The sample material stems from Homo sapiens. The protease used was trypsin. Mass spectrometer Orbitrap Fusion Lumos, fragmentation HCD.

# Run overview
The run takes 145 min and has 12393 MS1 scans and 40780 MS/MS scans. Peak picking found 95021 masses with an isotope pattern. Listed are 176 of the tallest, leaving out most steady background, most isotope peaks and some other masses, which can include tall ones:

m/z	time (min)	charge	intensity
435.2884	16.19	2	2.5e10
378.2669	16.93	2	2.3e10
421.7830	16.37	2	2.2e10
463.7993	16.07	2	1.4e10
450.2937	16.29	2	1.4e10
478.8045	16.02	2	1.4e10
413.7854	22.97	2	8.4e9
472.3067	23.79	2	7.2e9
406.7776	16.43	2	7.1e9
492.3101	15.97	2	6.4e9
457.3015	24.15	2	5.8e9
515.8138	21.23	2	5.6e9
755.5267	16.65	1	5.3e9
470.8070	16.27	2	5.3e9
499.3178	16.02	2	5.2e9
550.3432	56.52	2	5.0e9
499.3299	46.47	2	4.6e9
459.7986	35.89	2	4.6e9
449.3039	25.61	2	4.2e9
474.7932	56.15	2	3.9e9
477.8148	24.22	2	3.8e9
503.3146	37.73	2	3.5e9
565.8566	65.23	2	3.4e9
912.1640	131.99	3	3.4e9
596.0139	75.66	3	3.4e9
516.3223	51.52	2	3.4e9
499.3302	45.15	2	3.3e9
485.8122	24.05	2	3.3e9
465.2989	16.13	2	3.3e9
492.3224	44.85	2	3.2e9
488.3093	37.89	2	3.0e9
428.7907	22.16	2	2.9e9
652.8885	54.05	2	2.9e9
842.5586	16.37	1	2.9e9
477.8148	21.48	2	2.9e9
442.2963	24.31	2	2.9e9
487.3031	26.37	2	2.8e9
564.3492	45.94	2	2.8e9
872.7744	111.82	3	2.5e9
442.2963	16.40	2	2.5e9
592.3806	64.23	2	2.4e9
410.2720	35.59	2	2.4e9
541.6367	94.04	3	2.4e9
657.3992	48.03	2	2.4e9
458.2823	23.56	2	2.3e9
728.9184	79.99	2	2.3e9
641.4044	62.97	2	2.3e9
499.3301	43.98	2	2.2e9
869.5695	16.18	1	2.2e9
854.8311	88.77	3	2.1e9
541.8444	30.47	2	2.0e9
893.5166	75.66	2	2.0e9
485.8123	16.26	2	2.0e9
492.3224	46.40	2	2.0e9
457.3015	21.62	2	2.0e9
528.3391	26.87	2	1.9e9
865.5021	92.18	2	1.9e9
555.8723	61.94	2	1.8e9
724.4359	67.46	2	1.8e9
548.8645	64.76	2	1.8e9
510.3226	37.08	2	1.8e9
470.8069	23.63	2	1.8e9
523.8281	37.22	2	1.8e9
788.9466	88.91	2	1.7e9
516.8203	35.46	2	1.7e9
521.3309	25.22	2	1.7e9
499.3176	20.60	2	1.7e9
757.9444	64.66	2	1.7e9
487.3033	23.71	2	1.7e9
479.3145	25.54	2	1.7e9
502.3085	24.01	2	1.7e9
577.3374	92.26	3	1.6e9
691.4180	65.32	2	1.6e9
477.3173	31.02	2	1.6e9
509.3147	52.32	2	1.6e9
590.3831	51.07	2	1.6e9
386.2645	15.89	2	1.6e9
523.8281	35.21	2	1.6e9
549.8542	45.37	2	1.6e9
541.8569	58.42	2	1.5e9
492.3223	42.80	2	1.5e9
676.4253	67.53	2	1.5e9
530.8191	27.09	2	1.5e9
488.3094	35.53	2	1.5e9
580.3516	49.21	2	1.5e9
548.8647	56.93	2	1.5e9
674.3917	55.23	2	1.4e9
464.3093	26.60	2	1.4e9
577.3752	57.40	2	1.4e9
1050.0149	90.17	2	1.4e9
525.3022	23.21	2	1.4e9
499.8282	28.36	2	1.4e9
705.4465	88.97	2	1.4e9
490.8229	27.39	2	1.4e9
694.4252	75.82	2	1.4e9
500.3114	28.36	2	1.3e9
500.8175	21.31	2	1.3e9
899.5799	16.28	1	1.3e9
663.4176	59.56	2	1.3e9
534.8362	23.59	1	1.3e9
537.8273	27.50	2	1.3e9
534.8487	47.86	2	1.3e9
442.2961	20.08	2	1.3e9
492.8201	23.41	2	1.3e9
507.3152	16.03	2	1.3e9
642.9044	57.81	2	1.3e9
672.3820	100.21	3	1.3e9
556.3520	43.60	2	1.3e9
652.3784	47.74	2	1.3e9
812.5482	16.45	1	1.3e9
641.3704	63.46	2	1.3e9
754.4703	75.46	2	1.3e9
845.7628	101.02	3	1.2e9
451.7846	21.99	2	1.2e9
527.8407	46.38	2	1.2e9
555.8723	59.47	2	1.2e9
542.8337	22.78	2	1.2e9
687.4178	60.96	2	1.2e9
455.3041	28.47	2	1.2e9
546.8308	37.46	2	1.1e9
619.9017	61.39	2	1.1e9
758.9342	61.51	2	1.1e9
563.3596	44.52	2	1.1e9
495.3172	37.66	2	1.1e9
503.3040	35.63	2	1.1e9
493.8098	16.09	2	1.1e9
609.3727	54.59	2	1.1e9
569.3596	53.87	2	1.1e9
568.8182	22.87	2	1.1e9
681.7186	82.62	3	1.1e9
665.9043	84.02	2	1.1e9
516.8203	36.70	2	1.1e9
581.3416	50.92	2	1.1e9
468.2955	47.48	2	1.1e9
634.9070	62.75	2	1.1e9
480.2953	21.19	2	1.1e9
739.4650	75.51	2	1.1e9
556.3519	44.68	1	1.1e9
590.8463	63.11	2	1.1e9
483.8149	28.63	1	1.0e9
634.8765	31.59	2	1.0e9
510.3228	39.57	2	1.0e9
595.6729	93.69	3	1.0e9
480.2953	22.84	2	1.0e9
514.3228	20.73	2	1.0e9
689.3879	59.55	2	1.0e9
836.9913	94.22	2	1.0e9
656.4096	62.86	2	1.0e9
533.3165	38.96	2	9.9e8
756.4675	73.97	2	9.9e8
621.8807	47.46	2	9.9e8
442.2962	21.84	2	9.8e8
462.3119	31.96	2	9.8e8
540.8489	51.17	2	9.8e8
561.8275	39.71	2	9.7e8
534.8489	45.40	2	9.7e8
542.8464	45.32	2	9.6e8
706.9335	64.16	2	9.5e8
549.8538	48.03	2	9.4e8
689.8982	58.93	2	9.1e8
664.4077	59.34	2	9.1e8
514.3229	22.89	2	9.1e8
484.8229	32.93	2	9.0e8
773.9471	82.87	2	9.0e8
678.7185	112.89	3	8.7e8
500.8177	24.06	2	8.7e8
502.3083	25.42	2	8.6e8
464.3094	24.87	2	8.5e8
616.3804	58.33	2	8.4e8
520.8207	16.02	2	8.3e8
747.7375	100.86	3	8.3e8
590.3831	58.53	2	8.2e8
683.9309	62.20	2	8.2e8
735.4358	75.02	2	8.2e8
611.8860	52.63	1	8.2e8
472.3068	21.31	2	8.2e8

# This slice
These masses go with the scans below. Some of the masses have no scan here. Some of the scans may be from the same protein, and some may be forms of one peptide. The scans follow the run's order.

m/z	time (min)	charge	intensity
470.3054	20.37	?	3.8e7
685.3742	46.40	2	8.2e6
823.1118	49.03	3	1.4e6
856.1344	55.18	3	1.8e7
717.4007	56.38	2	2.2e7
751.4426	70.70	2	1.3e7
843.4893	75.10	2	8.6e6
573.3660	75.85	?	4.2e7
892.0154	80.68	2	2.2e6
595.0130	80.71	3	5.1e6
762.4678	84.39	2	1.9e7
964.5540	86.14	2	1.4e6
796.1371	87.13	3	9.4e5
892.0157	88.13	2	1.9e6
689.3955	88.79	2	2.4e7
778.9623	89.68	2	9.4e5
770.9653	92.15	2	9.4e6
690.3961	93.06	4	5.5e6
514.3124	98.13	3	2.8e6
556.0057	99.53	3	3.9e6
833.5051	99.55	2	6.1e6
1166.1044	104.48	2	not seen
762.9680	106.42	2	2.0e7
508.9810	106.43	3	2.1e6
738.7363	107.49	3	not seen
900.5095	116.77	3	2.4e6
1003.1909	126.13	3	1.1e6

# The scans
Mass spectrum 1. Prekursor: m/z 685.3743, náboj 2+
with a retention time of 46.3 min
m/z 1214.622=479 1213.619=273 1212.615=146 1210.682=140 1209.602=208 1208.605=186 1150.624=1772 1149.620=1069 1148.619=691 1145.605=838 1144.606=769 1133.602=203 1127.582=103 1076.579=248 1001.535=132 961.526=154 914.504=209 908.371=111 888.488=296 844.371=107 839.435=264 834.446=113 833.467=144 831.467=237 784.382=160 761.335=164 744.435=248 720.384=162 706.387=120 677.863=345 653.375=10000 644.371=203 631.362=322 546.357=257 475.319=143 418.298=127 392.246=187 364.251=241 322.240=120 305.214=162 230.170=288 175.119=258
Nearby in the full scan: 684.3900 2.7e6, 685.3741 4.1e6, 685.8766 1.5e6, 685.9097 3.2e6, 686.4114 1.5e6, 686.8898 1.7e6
Labelled peaks: [(175.119, "y1 +R"), (744.435, "y7"), (831.467, "y8 +S"), (392.246, "b1 +(tmtpro)-S"), (784.382, "b5"), (914.504, "y9-CH4SO"), (720.384, "b5-CH4SO"), (833.467, "b6-CH4SO"), (961.526, "b7-CH4SO"), (364.251, "a1"), (653.375, "prec-CH4SO++"), (305.214, "intact tag")]
Leading candidate: (tmtpro)-SM(ox)SGTIQLGR
Certainty: 0.90
Protein: Vesicle transport protein SEC20 (BNIP1, Q12981)

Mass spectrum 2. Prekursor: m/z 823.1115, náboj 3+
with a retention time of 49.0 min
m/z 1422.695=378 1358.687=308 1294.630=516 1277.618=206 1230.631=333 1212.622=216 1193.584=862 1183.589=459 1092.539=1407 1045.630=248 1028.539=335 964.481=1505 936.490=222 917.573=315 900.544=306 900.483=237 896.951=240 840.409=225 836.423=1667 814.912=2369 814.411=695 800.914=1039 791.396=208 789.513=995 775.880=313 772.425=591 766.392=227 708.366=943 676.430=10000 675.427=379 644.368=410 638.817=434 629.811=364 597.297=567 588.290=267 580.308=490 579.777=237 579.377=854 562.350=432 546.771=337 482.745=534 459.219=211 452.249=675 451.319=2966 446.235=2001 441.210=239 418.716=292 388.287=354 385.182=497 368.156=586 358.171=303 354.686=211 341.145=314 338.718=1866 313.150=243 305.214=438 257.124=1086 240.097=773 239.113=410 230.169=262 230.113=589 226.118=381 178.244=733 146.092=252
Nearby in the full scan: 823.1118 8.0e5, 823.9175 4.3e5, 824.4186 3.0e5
Labelled peaks: [(451.319, "y1 +K(tmtpro)"), (579.377, "y2 +Q"), (676.430, "y3 +P"), (338.718, "y3++"), (789.513, "y4 +L"), (917.573, "y5 +Q"), (1045.630, "y6 +Q"), (452.249, "b1 +(tmtpro)-M(ox)"), (580.308, "b2 +Q"), (708.366, "b3 +Q"), (836.423, "b4 +Q"), (964.481, "b5 +Q"), (1092.539, "b6 +Q"), (1193.584, "b7 +T"), (1294.630, "b8 +T"), (1422.695, "b9 +Q"), (562.350, "y2-NH3"), (900.544, "y5-NH3"), (644.368, "b3-CH4SO"), (772.425, "b4-CH4SO"), (900.483, "b5-CH4SO"), (1028.539, "b6-CH4SO"), (1230.631, "b8-CH4SO"), (1277.618, "b8-NH3"), (1358.687, "b9-CH4SO"), (936.490, "a5"), (226.118, "PQ internal"), (230.113, "QT internal"), (257.124, "QQ internal"), (358.171, "QQT internal"), (385.182, "QQQ internal"), (459.219, "QQTT internal"), (305.214, "intact tag")]
Leading candidate: (tmtpro)-M(ox)QQQQQTTQQQLPQK(tmtpro)
Certainty: 0.99
Protein: Splicing factor 3A subunit 1 (SF3A1, Q15459)

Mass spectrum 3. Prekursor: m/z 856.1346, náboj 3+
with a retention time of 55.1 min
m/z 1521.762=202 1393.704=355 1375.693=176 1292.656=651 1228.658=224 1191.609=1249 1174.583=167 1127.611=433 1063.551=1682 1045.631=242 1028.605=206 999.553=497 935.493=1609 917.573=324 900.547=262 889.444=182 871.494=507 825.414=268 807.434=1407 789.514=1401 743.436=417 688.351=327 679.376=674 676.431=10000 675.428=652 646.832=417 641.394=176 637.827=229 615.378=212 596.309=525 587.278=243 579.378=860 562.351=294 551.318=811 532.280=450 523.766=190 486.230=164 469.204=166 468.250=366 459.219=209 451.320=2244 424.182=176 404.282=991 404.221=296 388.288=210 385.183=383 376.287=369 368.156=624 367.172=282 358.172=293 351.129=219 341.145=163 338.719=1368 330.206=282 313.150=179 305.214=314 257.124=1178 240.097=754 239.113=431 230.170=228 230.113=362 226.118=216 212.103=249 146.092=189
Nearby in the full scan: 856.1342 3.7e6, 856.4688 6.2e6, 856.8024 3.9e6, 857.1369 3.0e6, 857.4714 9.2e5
Relative to scan 2, the neutral mass is about 99.07 Da heavier. Recurring here: scan 2's y1, y2, y3, y3++, y4, y5 and y6. Shifted by that mass: that scan's b1 to 551.318 (b2 here), b2 to 679.376 (b3 here), b3 to 807.434 (b4 here), b4 to 935.493 (b5 here), b5 to 1063.551 (b6 here).
Labelled peaks: [(451.320, "y1 +K(tmtpro)"), (579.378, "y2 +Q"), (676.431, "y3 +P"), (338.719, "y3++"), (789.514, "y4 +L"), (917.573, "y5 +Q"), (1045.631, "y6 +Q"), (404.282, "b1 +(tmtpro)-V"), (551.318, "b2 +M(ox)"), (679.376, "b3 +Q"), (807.434, "b4 +Q"), (935.493, "b5 +Q"), (1063.551, "b6 +Q"), (1191.609, "b7 +Q"), (1292.656, "b8 +T"), (1393.704, "b9 +T"), (1521.762, "b10 +Q"), (562.351, "y2-NH3"), (330.206, "y3-NH3++"), (900.547, "y5-NH3"), (1028.605, "y6-NH3"), (615.378, "b3-CH4SO"), (743.436, "b4-CH4SO"), (871.494, "b5-CH4SO"), (999.553, "b6-CH4SO"), (1127.611, "b7-CH4SO"), (1174.583, "b7-NH3"), (1228.658, "b8-CH4SO"), (1375.693, "b9-H2O"), (376.287, "a1"), (212.103, "QT-H2O internal"), (226.118, "PQ internal"), (230.113, "QT internal"), (257.124, "QQ internal"), (358.172, "QQT internal"), (385.183, "QQQ internal"), (459.219, "QQTT internal"), (486.230, "QQQT internal"), (305.214, "intact tag")]
Leading candidate: (tmtpro)-VM(ox)QQQQQTTQQQLPQK(tmtpro)
Certainty: 0.99
Protein: Splicing factor 3A subunit 1 (SF3A1, Q15459)

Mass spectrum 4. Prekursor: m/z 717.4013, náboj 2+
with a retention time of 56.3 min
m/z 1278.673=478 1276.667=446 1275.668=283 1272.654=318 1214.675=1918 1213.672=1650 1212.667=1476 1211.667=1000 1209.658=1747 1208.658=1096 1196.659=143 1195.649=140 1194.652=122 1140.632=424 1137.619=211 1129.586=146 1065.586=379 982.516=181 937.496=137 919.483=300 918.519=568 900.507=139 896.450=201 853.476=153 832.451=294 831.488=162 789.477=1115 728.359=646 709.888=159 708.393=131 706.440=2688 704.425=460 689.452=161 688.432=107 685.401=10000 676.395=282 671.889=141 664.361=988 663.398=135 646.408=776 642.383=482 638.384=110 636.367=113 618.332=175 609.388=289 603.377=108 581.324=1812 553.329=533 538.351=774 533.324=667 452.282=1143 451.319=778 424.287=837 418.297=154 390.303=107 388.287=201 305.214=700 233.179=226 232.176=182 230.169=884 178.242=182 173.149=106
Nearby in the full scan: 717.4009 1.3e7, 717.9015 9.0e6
Labelled peaks: [(451.319, "y1 +K(tmtpro)"), (538.351, "y2 +S"), (609.388, "y3 +A"), (706.440, "y4 +P"), (853.476, "y5 +M(ox)"), (982.516, "y6 +E"), (452.282, "b1 +(tmtpro)-F"), (581.324, "b2 +E"), (728.359, "b3 +M(ox)"), (896.450, "b5 +PA"), (688.432, "y4-H2O"), (789.477, "y5-CH4SO"), (918.519, "y6-CH4SO"), (664.361, "b3-CH4SO"), (832.451, "b5-CH4SO"), (919.483, "b6-CH4SO"), (424.287, "a1"), (553.329, "a2"), (685.401, "prec-CH4SO++"), (708.393, "prec-H2O++"), (305.214, "intact tag")]
Leading candidate: (tmtpro)-FEM(ox)PASK(tmtpro)
Certainty: 0.99
Protein: Microsomal triglyceride transfer protein large subunit (MTTP, P55157)

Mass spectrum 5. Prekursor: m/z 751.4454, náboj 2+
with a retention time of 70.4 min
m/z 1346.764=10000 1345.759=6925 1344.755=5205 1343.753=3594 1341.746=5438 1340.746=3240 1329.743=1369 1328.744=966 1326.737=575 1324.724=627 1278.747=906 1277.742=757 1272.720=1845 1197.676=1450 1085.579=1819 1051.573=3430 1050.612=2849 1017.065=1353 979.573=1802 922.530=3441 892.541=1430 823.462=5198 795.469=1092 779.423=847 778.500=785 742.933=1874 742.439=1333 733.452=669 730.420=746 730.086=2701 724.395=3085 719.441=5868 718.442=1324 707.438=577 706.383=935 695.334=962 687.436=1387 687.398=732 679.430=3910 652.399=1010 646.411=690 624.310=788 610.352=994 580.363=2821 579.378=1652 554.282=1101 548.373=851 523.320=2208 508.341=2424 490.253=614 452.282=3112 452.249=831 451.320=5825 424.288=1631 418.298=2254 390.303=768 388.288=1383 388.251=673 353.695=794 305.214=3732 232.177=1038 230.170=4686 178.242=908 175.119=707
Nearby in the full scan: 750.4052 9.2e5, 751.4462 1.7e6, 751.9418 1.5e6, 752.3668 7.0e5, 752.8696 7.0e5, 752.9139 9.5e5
Labelled peaks: [(451.320, "y1 +K(tmtpro)"), (580.363, "y2 +E"), (679.430, "y3 +V"), (778.500, "y4 +V"), (892.541, "y5 +N"), (979.573, "y6 +S"), (1050.612, "y7 +A"), (452.282, "b1 +(tmtpro)-F"), (523.320, "b2 +A"), (610.352, "b3 +S"), (724.395, "b4 +N"), (823.462, "b5 +V"), (922.530, "b6 +V"), (1051.573, "b7 +E"), (706.383, "b4-H2O"), (424.288, "a1"), (795.469, "a5"), (742.439, "prec-H2O++"), (742.933, "prec-NH3++"), (305.214, "intact tag")]
Leading candidate: (tmtpro)-FASNVVEK(tmtpro)
Certainty: 0.99
Protein: Pumilio homolog 1 (PUM1, Q14671) (or a close relative)

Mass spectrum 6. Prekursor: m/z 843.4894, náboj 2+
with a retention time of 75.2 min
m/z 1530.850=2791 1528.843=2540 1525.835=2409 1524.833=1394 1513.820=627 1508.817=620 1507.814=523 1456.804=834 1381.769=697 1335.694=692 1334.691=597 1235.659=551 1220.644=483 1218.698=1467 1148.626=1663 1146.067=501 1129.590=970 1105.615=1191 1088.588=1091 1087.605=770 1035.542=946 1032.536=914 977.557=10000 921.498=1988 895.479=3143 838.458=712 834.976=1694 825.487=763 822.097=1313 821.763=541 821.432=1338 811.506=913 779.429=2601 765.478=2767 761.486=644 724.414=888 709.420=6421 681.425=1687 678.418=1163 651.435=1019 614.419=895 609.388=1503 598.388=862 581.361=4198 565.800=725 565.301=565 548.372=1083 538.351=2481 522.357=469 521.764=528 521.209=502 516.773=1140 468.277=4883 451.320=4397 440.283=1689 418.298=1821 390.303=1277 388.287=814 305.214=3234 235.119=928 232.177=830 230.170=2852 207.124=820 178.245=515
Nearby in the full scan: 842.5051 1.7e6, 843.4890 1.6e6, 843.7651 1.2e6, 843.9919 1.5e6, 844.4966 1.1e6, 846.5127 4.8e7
Labelled peaks: [(451.320, "y1 +K(tmtpro)"), (538.351, "y2 +S"), (651.435, "y3 +L"), (765.478, "y4 +N"), (977.557, "y6 +PD"), (1105.615, "y7 +Q"), (1218.698, "y8 +L"), (468.277, "b1 +(tmtpro)-Y"), (581.361, "b2 +L"), (709.420, "b3 +Q"), (921.498, "b5 +PD"), (1035.542, "b6 +N"), (1148.626, "b7 +L"), (1235.659, "b8 +S"), (1087.605, "y7-H2O"), (1088.588, "y7-NH3"), (440.283, "a1"), (681.425, "a3"), (834.976, "prec-NH3++"), (305.214, "intact tag")]
Leading candidate: (tmtpro)-YLQPDNLSK(tmtpro)
Certainty: 0.99
Protein: Microsomal triglyceride transfer protein large subunit (MTTP, P55157)

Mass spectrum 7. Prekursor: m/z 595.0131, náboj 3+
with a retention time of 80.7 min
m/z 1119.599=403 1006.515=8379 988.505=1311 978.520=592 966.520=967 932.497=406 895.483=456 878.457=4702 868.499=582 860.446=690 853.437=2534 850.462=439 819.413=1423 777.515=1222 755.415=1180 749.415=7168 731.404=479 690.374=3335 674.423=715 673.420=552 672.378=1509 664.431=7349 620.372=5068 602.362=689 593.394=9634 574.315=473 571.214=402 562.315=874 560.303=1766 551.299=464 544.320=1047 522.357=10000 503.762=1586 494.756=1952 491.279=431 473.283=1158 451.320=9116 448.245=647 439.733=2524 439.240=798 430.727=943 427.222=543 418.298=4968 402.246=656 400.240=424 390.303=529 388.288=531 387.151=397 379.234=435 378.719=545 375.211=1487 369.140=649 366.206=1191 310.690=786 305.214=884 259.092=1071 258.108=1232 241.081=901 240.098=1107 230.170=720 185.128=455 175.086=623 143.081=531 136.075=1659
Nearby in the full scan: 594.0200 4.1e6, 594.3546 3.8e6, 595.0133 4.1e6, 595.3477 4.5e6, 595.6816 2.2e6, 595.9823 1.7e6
Labelled peaks: [(451.320, "y1 +K(tmtpro)"), (522.357, "y2 +A"), (593.394, "y3 +A"), (664.431, "y4 +A"), (777.515, "y5 +L"), (418.298, "b1 +(tmtpro)-L"), (620.372, "b2 +W(ox)"), (749.415, "b3 +E"), (878.457, "b4 +E"), (1006.515, "b5 +Q"), (1119.599, "b6 +L"), (602.362, "b2-H2O"), (731.404, "b3-H2O"), (860.446, "b4-H2O"), (988.505, "b5-H2O"), (390.303, "a1"), (850.462, "a4"), (978.520, "a5"), (143.081, "AA internal"), (185.128, "LA internal"), (240.098, "EQ-H2O internal"), (241.081, "EE-H2O internal"), (258.108, "EQ internal"), (259.092, "EE internal"), (369.140, "EEQ-H2O internal"), (387.151, "EEQ internal"), (305.214, "intact tag")]
Leading candidate: (tmtpro)-LW(ox)EEQLAAAK(tmtpro)
Certainty: 0.90
Protein: Glucosidase 2 subunit beta (PRKCSH, P14314)

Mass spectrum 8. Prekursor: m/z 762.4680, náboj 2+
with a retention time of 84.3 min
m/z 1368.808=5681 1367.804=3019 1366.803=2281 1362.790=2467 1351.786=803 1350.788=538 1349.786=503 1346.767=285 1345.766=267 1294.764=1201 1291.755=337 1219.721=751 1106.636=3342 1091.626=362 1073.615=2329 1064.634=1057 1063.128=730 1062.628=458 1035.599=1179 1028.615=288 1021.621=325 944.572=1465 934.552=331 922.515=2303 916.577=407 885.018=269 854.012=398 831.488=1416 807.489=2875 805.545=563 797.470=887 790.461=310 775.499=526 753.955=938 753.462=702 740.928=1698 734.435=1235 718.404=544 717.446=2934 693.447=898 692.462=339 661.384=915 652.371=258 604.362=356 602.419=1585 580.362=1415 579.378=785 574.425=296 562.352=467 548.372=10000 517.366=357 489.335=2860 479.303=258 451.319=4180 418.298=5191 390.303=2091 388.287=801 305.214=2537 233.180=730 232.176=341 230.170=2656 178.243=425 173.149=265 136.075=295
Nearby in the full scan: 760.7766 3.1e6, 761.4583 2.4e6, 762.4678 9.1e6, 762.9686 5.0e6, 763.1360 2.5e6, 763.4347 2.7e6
Labelled peaks: [(451.319, "y1 +K(tmtpro)"), (580.362, "y2 +E"), (693.447, "y3 +L"), (807.489, "y4 +N"), (922.515, "y5 +D"), (1035.599, "y6 +I"), (1106.636, "y7 +A"), (418.298, "b1 +(tmtpro)-I"), (489.335, "b2 +A"), (602.419, "b3 +I"), (717.446, "b4 +D"), (831.488, "b5 +N"), (944.572, "b6 +L"), (1073.615, "b7 +E"), (562.352, "y2-H2O"), (790.461, "y4-NH3"), (390.303, "a1"), (574.425, "a3"), (916.577, "a6"), (753.462, "prec-H2O++"), (753.955, "prec-NH3++"), (305.214, "intact tag")]
Leading candidate: (tmtpro)-IAIDNLEK(tmtpro)
Certainty: 0.99
Protein: Vesicle transport protein SEC20 (BNIP1, Q12981)

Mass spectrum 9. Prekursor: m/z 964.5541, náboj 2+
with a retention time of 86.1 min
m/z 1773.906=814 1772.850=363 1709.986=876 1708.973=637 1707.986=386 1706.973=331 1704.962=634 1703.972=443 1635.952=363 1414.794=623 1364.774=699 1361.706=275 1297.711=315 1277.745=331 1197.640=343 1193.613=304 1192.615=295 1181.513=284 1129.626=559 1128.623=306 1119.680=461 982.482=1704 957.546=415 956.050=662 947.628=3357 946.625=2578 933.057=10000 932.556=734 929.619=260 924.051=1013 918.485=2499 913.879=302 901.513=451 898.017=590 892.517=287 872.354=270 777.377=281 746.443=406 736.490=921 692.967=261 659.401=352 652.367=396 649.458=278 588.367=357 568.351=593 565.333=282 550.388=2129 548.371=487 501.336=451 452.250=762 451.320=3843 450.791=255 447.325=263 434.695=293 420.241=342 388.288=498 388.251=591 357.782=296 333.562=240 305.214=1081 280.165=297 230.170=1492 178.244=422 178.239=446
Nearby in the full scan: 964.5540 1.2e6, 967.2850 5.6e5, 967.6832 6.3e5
Labelled peaks: [(451.320, "y1 +K(tmtpro)"), (550.388, "y2 +V"), (649.458, "y3 +V"), (736.490, "y4 +S"), (946.625, "y6 +PI"), (452.250, "b1 +(tmtpro)-M(ox)"), (565.333, "b2 +L"), (652.367, "b3 +S"), (982.482, "b7"), (1192.615, "b9 +PI"), (501.336, "b2-CH4SO"), (588.367, "b3-CH4SO"), (659.401, "b4-CH4SO"), (918.485, "b7-CH4SO"), (1128.623, "b9-CH4SO"), (932.556, "prec-CH4SO++"), (956.050, "prec-NH3++"), (305.214, "intact tag"), (1193.613, "b9 M+1")]
Leading candidate: (tmtpro)-M(ox)LSASGDPISVVK(tmtpro)
Certainty: 0.99
Protein: Microsomal triglyceride transfer protein large subunit (MTTP, P55157)

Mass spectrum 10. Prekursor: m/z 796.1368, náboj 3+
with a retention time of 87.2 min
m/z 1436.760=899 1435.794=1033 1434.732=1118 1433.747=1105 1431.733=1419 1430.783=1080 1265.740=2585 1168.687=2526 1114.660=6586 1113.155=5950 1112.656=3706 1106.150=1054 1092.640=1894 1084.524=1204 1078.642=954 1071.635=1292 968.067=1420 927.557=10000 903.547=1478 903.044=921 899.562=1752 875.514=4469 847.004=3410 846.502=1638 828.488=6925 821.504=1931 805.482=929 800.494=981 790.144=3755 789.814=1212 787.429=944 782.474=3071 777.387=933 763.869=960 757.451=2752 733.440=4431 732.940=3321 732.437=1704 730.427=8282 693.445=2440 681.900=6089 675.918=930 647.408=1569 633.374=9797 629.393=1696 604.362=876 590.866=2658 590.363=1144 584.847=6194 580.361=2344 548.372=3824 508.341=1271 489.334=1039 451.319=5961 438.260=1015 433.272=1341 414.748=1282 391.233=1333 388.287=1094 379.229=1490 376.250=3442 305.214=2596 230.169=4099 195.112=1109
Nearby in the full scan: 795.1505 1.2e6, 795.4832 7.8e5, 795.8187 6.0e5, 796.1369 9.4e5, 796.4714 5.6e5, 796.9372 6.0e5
Labelled peaks: [(451.319, "y1 +K(tmtpro)"), (548.372, "y2 +P"), (875.514, "y5 +PTE"), (438.260, "y5++"), (1071.635, "y7 +PV"), (1168.687, "y8 +P"), (584.847, "y8++"), (1265.740, "y9 +P"), (633.374, "y9++"), (681.900, "y10++ +P"), (730.427, "y11++ +P"), (376.250, "b1 +(tmtpro)-A"), (433.272, "b2 +G"), (629.393, "b4 +PV"), (757.451, "b5 +Q"), (828.488, "b6 +A"), (927.557, "b7 +V"), (800.494, "a6"), (899.562, "a7"), (195.112, "PP internal"), (391.233, "VPPP internal"), (305.214, "intact tag")]
Leading candidate: (tmtpro)-AGPVQAVPPPPPVPTEPK(tmtpro)
Certainty: 0.99
Protein: Splicing factor 3A subunit 1 (SF3A1, Q15459)

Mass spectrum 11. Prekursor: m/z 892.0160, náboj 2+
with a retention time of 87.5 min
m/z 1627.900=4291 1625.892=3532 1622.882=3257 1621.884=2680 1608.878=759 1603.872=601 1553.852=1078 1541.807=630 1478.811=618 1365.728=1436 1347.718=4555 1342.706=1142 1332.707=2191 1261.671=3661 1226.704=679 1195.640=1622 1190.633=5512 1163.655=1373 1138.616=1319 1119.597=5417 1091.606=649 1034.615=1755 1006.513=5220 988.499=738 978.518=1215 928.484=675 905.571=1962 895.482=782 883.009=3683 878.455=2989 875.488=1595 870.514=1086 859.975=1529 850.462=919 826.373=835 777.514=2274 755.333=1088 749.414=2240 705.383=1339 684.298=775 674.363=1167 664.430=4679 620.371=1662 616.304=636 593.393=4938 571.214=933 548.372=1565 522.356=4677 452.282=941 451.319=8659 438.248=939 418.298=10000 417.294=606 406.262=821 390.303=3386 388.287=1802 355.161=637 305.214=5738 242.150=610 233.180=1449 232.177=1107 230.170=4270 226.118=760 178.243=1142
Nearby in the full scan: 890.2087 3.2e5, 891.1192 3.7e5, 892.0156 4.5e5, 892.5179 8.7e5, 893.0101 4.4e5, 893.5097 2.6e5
Same neutral mass as scan 7, in a different charge state, but 7 min later. The peaks in common include that scan's b4, b5, b6, y1, y2, y3, y4 and y5.
Labelled peaks: [(451.319, "y1 +K(tmtpro)"), (522.356, "y2 +A"), (593.393, "y3 +A"), (664.430, "y4 +A"), (777.514, "y5 +L"), (905.571, "y6 +Q"), (1034.615, "y7 +E"), (1163.655, "y8 +E"), (1365.728, "y9 +W(ox)"), (418.298, "b1 +(tmtpro)-L"), (620.371, "b2 +W(ox)"), (749.414, "b3 +E"), (878.455, "b4 +E"), (1006.513, "b5 +Q"), (1119.597, "b6 +L"), (1190.633, "b7 +A"), (1261.671, "b8 +A"), (1332.707, "b9 +A"), (1347.718, "y9-H2O"), (674.363, "y9-H2O++"), (988.499, "b5-H2O"), (390.303, "a1"), (850.462, "a4"), (978.518, "a5"), (1091.606, "a6"), (883.009, "prec-H2O++"), (242.150, "QL internal"), (305.214, "intact tag")]
Leading candidate: (tmtpro)-LW(ox)EEQLAAAK(tmtpro)
Certainty: 0.90
Protein: Glucosidase 2 subunit beta (PRKCSH, P14314)

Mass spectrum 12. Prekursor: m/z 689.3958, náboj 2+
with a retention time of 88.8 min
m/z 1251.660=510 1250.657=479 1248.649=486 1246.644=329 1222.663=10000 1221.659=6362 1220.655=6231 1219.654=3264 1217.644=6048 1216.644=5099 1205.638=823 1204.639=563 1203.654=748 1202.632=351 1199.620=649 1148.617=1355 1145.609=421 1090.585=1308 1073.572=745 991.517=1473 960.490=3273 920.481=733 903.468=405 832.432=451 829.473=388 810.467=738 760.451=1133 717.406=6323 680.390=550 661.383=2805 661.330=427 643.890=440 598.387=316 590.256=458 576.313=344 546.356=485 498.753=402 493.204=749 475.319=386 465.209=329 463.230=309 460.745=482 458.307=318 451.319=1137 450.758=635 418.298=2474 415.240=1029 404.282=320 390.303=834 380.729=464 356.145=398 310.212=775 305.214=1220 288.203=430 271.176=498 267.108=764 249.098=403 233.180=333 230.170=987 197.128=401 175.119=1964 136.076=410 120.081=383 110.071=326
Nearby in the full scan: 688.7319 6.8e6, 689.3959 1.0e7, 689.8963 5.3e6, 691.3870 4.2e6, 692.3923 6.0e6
Labelled peaks: [(175.119, "y1 +R"), (288.203, "y2 +L"), (458.307, "y4 +AV"), (717.406, "y6 +VC(cam)"), (832.432, "y7 +D"), (903.468, "y8 +A"), (960.490, "y9 +G"), (418.298, "b1 +(tmtpro)-L"), (475.319, "b2 +G"), (546.356, "b3 +A"), (661.383, "b4 +D"), (760.451, "b5 +V"), (920.481, "b6 +C(cam)"), (991.517, "b7 +A"), (1090.585, "b8 +V"), (271.176, "y2-NH3"), (390.303, "a1"), (680.390, "prec-H2O++"), (305.214, "intact tag")]
Leading candidate: (tmtpro)-LGADVC(cam)AVLR
Certainty: 0.99
Protein: Phosphomevalonate kinase (PMVK, Q15126)

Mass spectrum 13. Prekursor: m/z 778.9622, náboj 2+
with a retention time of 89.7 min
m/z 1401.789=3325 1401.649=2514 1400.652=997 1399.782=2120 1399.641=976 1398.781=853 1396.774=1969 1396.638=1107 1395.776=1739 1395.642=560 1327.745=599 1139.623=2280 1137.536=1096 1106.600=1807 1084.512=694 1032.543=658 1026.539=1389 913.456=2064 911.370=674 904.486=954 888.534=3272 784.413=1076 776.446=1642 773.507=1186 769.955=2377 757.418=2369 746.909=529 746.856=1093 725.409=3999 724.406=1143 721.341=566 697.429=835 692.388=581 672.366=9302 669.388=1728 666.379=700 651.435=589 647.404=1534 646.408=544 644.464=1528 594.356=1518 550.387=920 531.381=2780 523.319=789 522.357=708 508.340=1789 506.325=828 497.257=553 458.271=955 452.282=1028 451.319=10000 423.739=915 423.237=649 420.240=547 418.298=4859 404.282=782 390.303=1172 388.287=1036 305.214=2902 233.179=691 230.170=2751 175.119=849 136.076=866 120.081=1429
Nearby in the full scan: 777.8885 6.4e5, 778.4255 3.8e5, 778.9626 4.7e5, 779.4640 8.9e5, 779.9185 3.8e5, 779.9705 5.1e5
Labelled peaks: [(451.319, "y1 +K(tmtpro)"), (669.388, "y2 +W(diox)"), (784.413, "y3 +D"), (913.456, "y4 +E"), (1026.539, "y5 +I"), (1139.623, "y6 +L"), (418.298, "b1 +(tmtpro)-I"), (531.381, "b2 +L"), (644.464, "b3 +I"), (773.507, "b4 +E"), (888.534, "b5 +D"), (1106.600, "b6 +W(diox)"), (390.303, "a1"), (769.955, "prec-H2O++"), (305.214, "intact tag")]
Leading candidate: (tmtpro)-ILIEDW(diox)K(tmtpro)
Certainty: 0.90
Protein: Glucosidase 2 subunit beta (PRKCSH, P14314)

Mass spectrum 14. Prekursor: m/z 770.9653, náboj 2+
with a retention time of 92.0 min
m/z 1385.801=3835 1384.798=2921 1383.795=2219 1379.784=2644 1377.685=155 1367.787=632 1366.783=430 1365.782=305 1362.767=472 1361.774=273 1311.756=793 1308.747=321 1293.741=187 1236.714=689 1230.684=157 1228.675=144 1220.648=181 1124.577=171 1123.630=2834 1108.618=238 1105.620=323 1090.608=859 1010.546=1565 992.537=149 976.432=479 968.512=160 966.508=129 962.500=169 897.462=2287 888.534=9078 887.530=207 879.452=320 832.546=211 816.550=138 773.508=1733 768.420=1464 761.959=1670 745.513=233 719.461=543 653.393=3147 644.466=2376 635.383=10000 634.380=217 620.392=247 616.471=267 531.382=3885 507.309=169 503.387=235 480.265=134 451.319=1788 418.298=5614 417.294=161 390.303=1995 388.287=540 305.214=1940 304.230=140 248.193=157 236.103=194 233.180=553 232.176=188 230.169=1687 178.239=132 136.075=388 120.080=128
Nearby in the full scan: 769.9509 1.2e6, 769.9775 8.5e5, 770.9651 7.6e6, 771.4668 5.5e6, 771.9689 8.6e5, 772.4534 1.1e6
Against scan 13, the neutral mass is about 15.99 Da lighter. Shared peaks include scan 13's b1, b2, b3, b4, b5 and y1. Moved by the same mass: that scan's b6 to 1090.608, y2 to 653.393, y3 to 768.420, y4 to 897.462, y5 to 1010.546.
Labelled peaks: [(451.319, "y1 +K(tmtpro)"), (653.393, "y2 +W(ox)"), (768.420, "y3 +D"), (897.462, "y4 +E"), (1010.546, "y5 +I"), (1123.630, "y6 +L"), (418.298, "b1 +(tmtpro)-I"), (531.382, "b2 +L"), (644.466, "b3 +I"), (773.508, "b4 +E"), (888.534, "b5 +D"), (1090.608, "b6 +W(ox)"), (635.383, "y2-H2O"), (879.452, "y4-H2O"), (992.537, "y5-H2O"), (1105.620, "y6-H2O"), (390.303, "a1"), (503.387, "a2"), (616.471, "a3"), (745.513, "a4"), (761.959, "prec-H2O++"), (305.214, "intact tag")]
Leading candidate: (tmtpro)-ILIEDW(ox)K(tmtpro)
Certainty: 0.90
Protein: Glucosidase 2 subunit beta (PRKCSH, P14314)

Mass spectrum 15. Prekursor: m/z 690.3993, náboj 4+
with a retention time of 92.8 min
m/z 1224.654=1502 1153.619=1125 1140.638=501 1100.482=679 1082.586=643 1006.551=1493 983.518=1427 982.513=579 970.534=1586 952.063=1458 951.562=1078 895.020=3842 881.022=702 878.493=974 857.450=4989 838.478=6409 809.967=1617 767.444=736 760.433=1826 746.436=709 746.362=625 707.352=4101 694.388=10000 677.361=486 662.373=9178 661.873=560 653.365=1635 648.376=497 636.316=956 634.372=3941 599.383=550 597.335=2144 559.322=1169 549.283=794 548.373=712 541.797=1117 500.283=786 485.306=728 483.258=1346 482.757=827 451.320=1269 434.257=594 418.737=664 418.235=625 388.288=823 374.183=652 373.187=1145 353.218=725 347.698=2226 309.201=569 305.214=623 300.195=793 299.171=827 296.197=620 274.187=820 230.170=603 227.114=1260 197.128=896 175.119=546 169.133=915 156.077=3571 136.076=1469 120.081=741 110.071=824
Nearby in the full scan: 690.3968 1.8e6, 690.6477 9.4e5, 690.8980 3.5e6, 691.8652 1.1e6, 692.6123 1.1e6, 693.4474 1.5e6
Labelled peaks: [(175.119, "y1 +R"), (274.187, "y2 +V"), (500.283, "y4 +PE"), (597.335, "y5 +P"), (299.171, "y5++"), (694.388, "y6 +P"), (347.698, "y6++"), (857.450, "y7 +Y"), (970.534, "y8 +I"), (1140.638, "y10 +GI"), (434.257, "b1 +(tmtpro)-E"), (549.283, "b2 +D"), (636.316, "b3 +S"), (707.352, "b4 +A"), (662.373, "b7++ +PSK(tmtpro)"), (760.433, "b9++ +PV"), (809.967, "b10++ +V"), (838.478, "b11++ +G"), (895.020, "b12++ +I"), (951.562, "b13++ +I"), (483.258, "y4-NH3"), (677.361, "y6-NH3"), (653.365, "b7-H2O++"), (169.133, "PV-CO internal"), (197.128, "PV internal"), (296.197, "PVV internal"), (353.218, "PVVG internal"), (136.076, "immonium Y"), (305.214, "intact tag"), (952.063, "b13++ M+1")]
Leading candidate: (tmtpro)-EDSAPSK(tmtpro)PVVGIIYPPPEVR
Certainty: 0.99
Protein: Splicing factor 3A subunit 1 (SF3A1, Q15459)

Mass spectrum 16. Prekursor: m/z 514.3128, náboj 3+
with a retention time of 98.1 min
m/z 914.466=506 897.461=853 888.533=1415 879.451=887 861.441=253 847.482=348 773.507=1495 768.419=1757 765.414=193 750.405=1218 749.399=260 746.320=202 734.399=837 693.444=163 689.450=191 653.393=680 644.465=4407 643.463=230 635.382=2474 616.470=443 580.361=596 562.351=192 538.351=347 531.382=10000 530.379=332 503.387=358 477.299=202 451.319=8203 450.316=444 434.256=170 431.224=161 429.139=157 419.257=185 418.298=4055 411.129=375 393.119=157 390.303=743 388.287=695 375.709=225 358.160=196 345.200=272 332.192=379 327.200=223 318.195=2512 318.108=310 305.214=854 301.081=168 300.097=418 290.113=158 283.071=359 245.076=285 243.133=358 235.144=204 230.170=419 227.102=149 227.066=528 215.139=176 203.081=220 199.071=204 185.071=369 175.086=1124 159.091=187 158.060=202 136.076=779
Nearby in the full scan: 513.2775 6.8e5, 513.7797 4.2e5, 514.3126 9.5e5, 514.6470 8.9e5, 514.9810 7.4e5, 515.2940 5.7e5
The same neutral mass as scan 14, at another charge, but 6 min later. Shared peaks include scan 14's b2, b3, b4, b5, y1, y2, y3 and y4.
Labelled peaks: [(451.319, "y1 +K(tmtpro)"), (653.393, "y2 +W(ox)"), (327.200, "y2++"), (768.419, "y3 +D"), (897.461, "y4 +E"), (418.298, "b1 +(tmtpro)-I"), (531.382, "b2 +L"), (644.465, "b3 +I"), (773.507, "b4 +E"), (888.533, "b5 +D"), (635.382, "y2-H2O"), (750.405, "y3-H2O"), (375.709, "y3-H2O++"), (879.451, "y4-H2O"), (390.303, "a1"), (503.387, "a2"), (616.470, "a3"), (215.139, "IE-CO internal"), (227.066, "ED-H2O internal"), (243.133, "IE internal"), (245.076, "ED internal"), (290.113, "DW(ox)-CO internal"), (318.108, "DW(ox) internal"), (358.160, "IED internal"), (159.091, "immonium W"), (305.214, "intact tag")]
Leading candidate: (tmtpro)-ILIEDW(ox)K(tmtpro)
Certainty: 0.90
Protein: Glucosidase 2 subunit beta (PRKCSH, P14314)

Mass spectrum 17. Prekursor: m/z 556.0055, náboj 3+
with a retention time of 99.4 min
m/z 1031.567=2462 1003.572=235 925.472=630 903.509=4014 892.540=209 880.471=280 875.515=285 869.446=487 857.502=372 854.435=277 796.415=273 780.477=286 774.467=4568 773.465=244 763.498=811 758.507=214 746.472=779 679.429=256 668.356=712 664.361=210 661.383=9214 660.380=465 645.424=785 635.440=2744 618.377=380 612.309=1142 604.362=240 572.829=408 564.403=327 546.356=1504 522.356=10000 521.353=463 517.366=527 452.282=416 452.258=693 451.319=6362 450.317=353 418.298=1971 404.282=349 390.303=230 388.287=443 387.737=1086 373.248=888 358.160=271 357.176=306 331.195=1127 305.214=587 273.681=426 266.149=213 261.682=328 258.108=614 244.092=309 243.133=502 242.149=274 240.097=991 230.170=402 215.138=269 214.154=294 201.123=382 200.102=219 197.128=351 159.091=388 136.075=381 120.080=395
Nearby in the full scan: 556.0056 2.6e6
Labelled peaks: [(451.319, "y1 +K(tmtpro)"), (522.356, "y2 +A"), (261.682, "y2++"), (635.440, "y3 +L"), (763.498, "y4 +Q"), (892.540, "y5 +E"), (418.298, "b1 +(tmtpro)-I"), (546.356, "b2 +Q"), (661.383, "b3 +D"), (774.467, "b4 +L"), (903.509, "b5 +E"), (1031.567, "b6 +Q"), (746.472, "y4-NH3"), (875.515, "y5-NH3"), (390.303, "a1"), (1003.572, "a6"), (214.154, "QL-CO internal"), (215.138, "LE-CO internal"), (240.097, "EQ-H2O internal"), (242.149, "QL internal"), (243.133, "LE internal"), (244.092, "QD internal"), (258.108, "EQ internal"), (357.176, "QDL internal"), (358.160, "DLE internal"), (305.214, "intact tag")]
Leading candidate: (tmtpro)-IQDLEQLAK(tmtpro)
Certainty: 0.99
Protein: Vesicle transport protein SEC20 (BNIP1, Q12981)

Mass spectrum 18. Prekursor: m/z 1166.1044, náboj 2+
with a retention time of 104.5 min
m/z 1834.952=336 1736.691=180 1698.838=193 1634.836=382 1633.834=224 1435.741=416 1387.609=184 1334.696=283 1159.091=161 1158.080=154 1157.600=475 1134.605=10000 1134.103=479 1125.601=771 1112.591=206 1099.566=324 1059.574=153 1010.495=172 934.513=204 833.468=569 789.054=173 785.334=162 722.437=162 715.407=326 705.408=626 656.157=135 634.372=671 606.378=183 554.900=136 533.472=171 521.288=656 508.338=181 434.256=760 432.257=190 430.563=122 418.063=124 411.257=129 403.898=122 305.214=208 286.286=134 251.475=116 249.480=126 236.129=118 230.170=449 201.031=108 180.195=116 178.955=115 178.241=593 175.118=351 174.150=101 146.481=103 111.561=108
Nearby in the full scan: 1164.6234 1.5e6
Labelled peaks: [(175.118, "y1 +R"), (432.257, "y4 +GIS"), (434.256, "b1 +(tmtpro)-E"), (521.288, "b2 +S"), (634.372, "b3 +L"), (705.408, "b4 +A"), (833.468, "b5 +Q"), (934.513, "b6 +T"), (715.407, "y7-CH4SO"), (1633.834, "y16-CH4SO"), (606.378, "a3"), (1134.103, "prec-CH4SO++"), (1157.600, "prec-NH3++"), (305.214, "intact tag"), (1634.836, "y16-CH4SO M+1")]
Leading candidate: (tmtpro)-ESLAQTSSTITESLM(ox)GISR
Certainty: 0.90
Protein: Vesicle transport protein SEC20 (BNIP1, Q12981)

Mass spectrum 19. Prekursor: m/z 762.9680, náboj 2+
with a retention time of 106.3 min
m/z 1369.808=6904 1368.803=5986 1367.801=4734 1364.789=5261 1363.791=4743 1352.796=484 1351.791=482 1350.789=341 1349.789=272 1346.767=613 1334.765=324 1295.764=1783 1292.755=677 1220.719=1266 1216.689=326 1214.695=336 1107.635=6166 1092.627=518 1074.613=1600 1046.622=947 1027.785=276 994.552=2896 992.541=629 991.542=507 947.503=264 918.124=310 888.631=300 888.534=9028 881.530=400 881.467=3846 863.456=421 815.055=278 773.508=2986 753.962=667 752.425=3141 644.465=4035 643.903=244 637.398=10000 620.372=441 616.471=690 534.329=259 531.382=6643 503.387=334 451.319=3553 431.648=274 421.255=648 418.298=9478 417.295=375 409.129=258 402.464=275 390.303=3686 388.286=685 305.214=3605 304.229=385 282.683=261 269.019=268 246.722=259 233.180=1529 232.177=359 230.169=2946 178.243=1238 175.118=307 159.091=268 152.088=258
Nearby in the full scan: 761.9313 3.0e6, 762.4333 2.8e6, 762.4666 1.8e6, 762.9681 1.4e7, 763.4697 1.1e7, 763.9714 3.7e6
Compared with scan 14, this peptide measures about 15.99 Da lighter. The peaks in common include that scan's b1, b2, b3, b4, b5 and y1. Moved by the same mass: that scan's b6 to 1074.613, y2 to 637.398, y3 to 752.425, y4 to 881.467, y5 to 994.552.
Labelled peaks: [(451.319, "y1 +K(tmtpro)"), (637.398, "y2 +W"), (752.425, "y3 +D"), (881.467, "y4 +E"), (994.552, "y5 +I"), (1107.635, "y6 +L"), (418.298, "b1 +(tmtpro)-I"), (531.382, "b2 +L"), (644.465, "b3 +I"), (773.508, "b4 +E"), (888.534, "b5 +D"), (1074.613, "b6 +W"), (620.372, "y2-NH3"), (863.456, "y4-H2O"), (390.303, "a1"), (503.387, "a2"), (616.471, "a3"), (1046.622, "a6"), (753.962, "prec-H2O++"), (159.091, "immonium W"), (305.214, "intact tag")]
Leading candidate: (tmtpro)-ILIEDWK(tmtpro)
Certainty: 0.99
Protein: Glucosidase 2 subunit beta (PRKCSH, P14314)

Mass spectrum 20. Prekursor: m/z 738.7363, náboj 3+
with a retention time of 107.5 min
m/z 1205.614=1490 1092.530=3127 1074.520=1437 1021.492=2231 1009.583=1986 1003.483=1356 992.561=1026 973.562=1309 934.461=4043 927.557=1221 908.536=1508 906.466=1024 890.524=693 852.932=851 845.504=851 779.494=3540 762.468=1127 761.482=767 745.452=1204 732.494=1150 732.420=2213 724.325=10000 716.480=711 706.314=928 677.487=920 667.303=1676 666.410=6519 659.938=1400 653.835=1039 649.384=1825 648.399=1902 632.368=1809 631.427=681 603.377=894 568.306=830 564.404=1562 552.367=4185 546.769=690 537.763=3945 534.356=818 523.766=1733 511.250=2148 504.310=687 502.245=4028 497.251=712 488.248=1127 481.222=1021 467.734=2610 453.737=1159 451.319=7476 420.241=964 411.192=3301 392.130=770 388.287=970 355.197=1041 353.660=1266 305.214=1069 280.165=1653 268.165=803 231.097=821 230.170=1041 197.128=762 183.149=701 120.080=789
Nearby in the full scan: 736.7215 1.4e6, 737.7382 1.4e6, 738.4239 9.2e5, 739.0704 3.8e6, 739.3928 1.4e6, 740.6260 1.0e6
Labelled peaks: [(451.319, "y1 +K(tmtpro)"), (552.367, "y2 +T"), (666.410, "y3 +N"), (779.494, "y4 +L"), (908.536, "y5 +E"), (1009.583, "y6 +T"), (420.241, "b1 +(tmtpro)-D"), (667.303, "b3 +C(cam)S"), (724.325, "b4 +G"), (934.461, "b6 +PL"), (1021.492, "b7 +S"), (1092.530, "b8 +A"), (1205.614, "b9 +L"), (534.356, "y2-H2O"), (648.399, "y3-H2O"), (649.384, "y3-NH3"), (761.482, "y4-H2O"), (762.468, "y4-NH3"), (890.524, "y5-H2O"), (992.561, "y6-NH3"), (706.314, "b4-H2O"), (1003.483, "b7-H2O"), (1074.520, "b8-H2O"), (906.466, "a6"), (231.097, "TE internal"), (268.165, "GPL internal"), (355.197, "SGPL internal"), (305.214, "intact tag")]
Leading candidate: (tmtpro)-DC(cam)SGPLSALTELNTK(tmtpro)
Certainty: 0.99
Protein: Vesicle transport protein SEC20 (BNIP1, Q12981)

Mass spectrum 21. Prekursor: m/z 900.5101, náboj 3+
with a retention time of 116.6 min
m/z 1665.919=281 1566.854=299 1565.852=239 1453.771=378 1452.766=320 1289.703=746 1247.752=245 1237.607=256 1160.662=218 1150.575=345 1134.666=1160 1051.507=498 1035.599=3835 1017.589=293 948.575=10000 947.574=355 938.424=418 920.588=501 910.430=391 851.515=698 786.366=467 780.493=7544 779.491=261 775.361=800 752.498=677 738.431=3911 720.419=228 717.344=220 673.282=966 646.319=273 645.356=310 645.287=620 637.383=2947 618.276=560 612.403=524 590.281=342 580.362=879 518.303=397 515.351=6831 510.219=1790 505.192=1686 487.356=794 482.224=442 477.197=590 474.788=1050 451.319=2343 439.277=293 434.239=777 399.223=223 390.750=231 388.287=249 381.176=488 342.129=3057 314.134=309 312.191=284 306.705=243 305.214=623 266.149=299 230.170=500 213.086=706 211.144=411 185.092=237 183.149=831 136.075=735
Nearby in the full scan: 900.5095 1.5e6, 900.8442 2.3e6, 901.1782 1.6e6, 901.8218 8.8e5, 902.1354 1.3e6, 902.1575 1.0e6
Labelled peaks: [(451.319, "y1 +K(tmtpro)"), (580.362, "y2 +E"), (637.383, "y3 +G"), (738.431, "y4 +T"), (851.515, "y5 +I"), (474.788, "y6++ +P"), (1035.599, "y7 +S"), (518.303, "y7++"), (1134.666, "y8 +V"), (1247.752, "y9 +L"), (515.351, "b2 +(tmtpro)-PL"), (612.403, "b3 +P"), (780.493, "b5 +PA"), (948.575, "b7 +PA"), (1160.662, "b9 +PD"), (1289.703, "b10 +E"), (1452.766, "b11 +Y"), (1565.852, "b12 +L"), (720.419, "y4-H2O"), (1017.589, "y7-H2O"), (487.356, "a2"), (752.498, "a5"), (920.588, "a7"), (183.149, "LP-CO internal"), (185.092, "SP internal"), (211.144, "LP internal"), (213.086, "PD internal"), (266.149, "PPA internal"), (312.191, "PIT internal"), (342.129, "PDE internal"), (381.176, "PAPD internal"), (399.223, "SPIT internal"), (434.239, "PPAPA internal"), (505.192, "PDEY internal"), (510.219, "PAPDE internal"), (618.276, "PDEYL internal"), (673.282, "PAPDEY internal"), (717.344, "PDEYLV internal"), (136.075, "immonium Y"), (305.214, "intact tag"), (1453.771, "b11 M+1"), (1566.854, "b12 M+1")]
Leading candidate: (tmtpro)-PLPPAPAPDEYLVSPITGEK(tmtpro)
Certainty: 0.99
Protein: Splicing factor 3A subunit 1 (SF3A1, Q15459)

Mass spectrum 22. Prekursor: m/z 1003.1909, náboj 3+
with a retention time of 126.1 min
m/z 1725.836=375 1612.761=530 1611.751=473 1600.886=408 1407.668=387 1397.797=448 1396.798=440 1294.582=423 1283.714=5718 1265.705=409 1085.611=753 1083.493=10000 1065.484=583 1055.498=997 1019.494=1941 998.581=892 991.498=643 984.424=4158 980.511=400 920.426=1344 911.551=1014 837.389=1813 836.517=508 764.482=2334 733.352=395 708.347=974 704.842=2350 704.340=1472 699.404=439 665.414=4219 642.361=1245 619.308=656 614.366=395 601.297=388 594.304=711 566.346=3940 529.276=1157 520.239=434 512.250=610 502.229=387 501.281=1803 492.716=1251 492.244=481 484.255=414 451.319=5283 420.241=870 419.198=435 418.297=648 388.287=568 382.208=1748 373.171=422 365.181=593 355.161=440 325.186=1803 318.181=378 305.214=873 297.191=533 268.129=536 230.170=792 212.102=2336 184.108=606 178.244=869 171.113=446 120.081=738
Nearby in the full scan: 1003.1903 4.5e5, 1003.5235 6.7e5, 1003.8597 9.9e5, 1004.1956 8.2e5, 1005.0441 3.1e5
Labelled peaks: [(451.319, "y1 +K(tmtpro)"), (566.346, "y2 +D"), (665.414, "y3 +V"), (764.482, "y4 +V"), (911.551, "y5 +F"), (998.581, "y6 +S"), (1085.611, "y7 +S"), (1283.714, "y9 +PT"), (642.361, "y9++"), (1396.798, "y10 +I"), (1600.886, "y12 +GF"), (420.241, "b1 +(tmtpro)-D"), (594.304, "b3 +SS"), (708.347, "b4 +N"), (837.389, "b5 +E"), (984.424, "b6 +M(ox)"), (1083.493, "b7 +V"), (1294.582, "b9 +PN"), (1407.668, "b10 +L"), (1611.751, "b12 +GF"), (1265.705, "y9-H2O"), (920.426, "b6-CH4SO"), (1019.494, "b7-CH4SO"), (1065.484, "b7-H2O"), (1055.498, "a7"), (171.113, "LG internal"), (184.108, "PN-CO internal"), (212.102, "PN internal"), (318.181, "LGF internal"), (325.186, "PNL internal"), (373.171, "PTSS internal"), (382.208, "PNLG internal"), (520.239, "PTSSF internal"), (529.276, "PNLGF internal"), (619.308, "PTSSFV internal"), (120.081, "immonium F"), (305.214, "intact tag"), (1397.797, "y10 M+1"), (1612.761, "b12 M+1")]
Leading candidate: (tmtpro)-DSSNEM(ox)VPNLGFIPTSSFVVDK(tmtpro)
Certainty: 0.99
Protein: Probable ATP-dependent RNA helicase DDX60 (DDX60, Q8IY21)

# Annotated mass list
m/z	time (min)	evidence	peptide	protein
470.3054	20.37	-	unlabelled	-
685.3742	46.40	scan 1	(tmtpro)-SM(ox)SGTIQLGR	BNIP1
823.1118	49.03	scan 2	(tmtpro)-M(ox)QQQQQTTQQQLPQK(tmtpro)	SF3A1
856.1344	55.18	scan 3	(tmtpro)-VM(ox)QQQQQTTQQQLPQK(tmtpro)	SF3A1
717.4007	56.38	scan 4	(tmtpro)-FEM(ox)PASK(tmtpro)	MTTP
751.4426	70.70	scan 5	(tmtpro)-FASNVVEK(tmtpro)	PUM1 (or a close relative)
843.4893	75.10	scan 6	(tmtpro)-YLQPDNLSK(tmtpro)	MTTP
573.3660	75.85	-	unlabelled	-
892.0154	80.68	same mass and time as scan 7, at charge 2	(tmtpro)-LW(ox)EEQLAAAK(tmtpro)	PRKCSH
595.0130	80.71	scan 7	(tmtpro)-LW(ox)EEQLAAAK(tmtpro)	PRKCSH
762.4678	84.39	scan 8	(tmtpro)-IAIDNLEK(tmtpro)	BNIP1
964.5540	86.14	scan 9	(tmtpro)-M(ox)LSASGDPISVVK(tmtpro)	MTTP
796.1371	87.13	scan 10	(tmtpro)-AGPVQAVPPPPPVPTEPK(tmtpro)	SF3A1
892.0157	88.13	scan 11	(tmtpro)-LW(ox)EEQLAAAK(tmtpro)	PRKCSH
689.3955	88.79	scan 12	(tmtpro)-LGADVC(cam)AVLR	PMVK
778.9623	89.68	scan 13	(tmtpro)-ILIEDW(diox)K(tmtpro)	PRKCSH
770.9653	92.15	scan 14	(tmtpro)-ILIEDW(ox)K(tmtpro)	PRKCSH
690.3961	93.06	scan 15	(tmtpro)-EDSAPSK(tmtpro)PVVGIIYPPPEVR	SF3A1
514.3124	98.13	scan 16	(tmtpro)-ILIEDW(ox)K(tmtpro)	PRKCSH
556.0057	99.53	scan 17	(tmtpro)-IQDLEQLAK(tmtpro)	BNIP1
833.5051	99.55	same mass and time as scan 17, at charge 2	(tmtpro)-IQDLEQLAK(tmtpro)	BNIP1
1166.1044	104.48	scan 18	(tmtpro)-ESLAQTSSTITESLM(ox)GISR	BNIP1
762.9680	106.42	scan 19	(tmtpro)-ILIEDWK(tmtpro)	PRKCSH
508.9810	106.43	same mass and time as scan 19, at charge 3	(tmtpro)-ILIEDWK(tmtpro)	PRKCSH
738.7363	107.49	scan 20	(tmtpro)-DC(cam)SGPLSALTELNTK(tmtpro)	BNIP1
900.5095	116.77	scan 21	(tmtpro)-PLPPAPAPDEYLVSPITGEK(tmtpro)	SF3A1
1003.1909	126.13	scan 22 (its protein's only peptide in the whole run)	(tmtpro)-DSSNEM(ox)VPNLGFIPTSSFVVDK(tmtpro)	DDX60 (rests on one peptide)

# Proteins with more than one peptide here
- Scans 1, 8, 17, 18 and 20: 5 peptides of Vesicle transport protein SEC20 (BNIP1, Q12981). These scans cover residues 32-46, 58-66, 104-111, 129-147 and 179-188 of its 228 residues.
- Scans 2, 3, 10, 15 and 21: 5 peptides of Splicing factor 3A subunit 1 (SF3A1, Q15459). These scans cover residues 3-20, 31-50, 116-131 and 400-419 of its 793 residues.
- Scans 4, 6 and 9: 3 peptides of Microsomal triglyceride transfer protein large subunit (MTTP, P55157). These scans cover residues 314-322, 585-591 and 717-729 of its 894 residues.
- Scans 7, 11, 13, 14, 16 and 19: 2 peptides of Glucosidase 2 subunit beta (PRKCSH, P14314). These scans cover residues 143-149 and 197-206 of its 528 residues.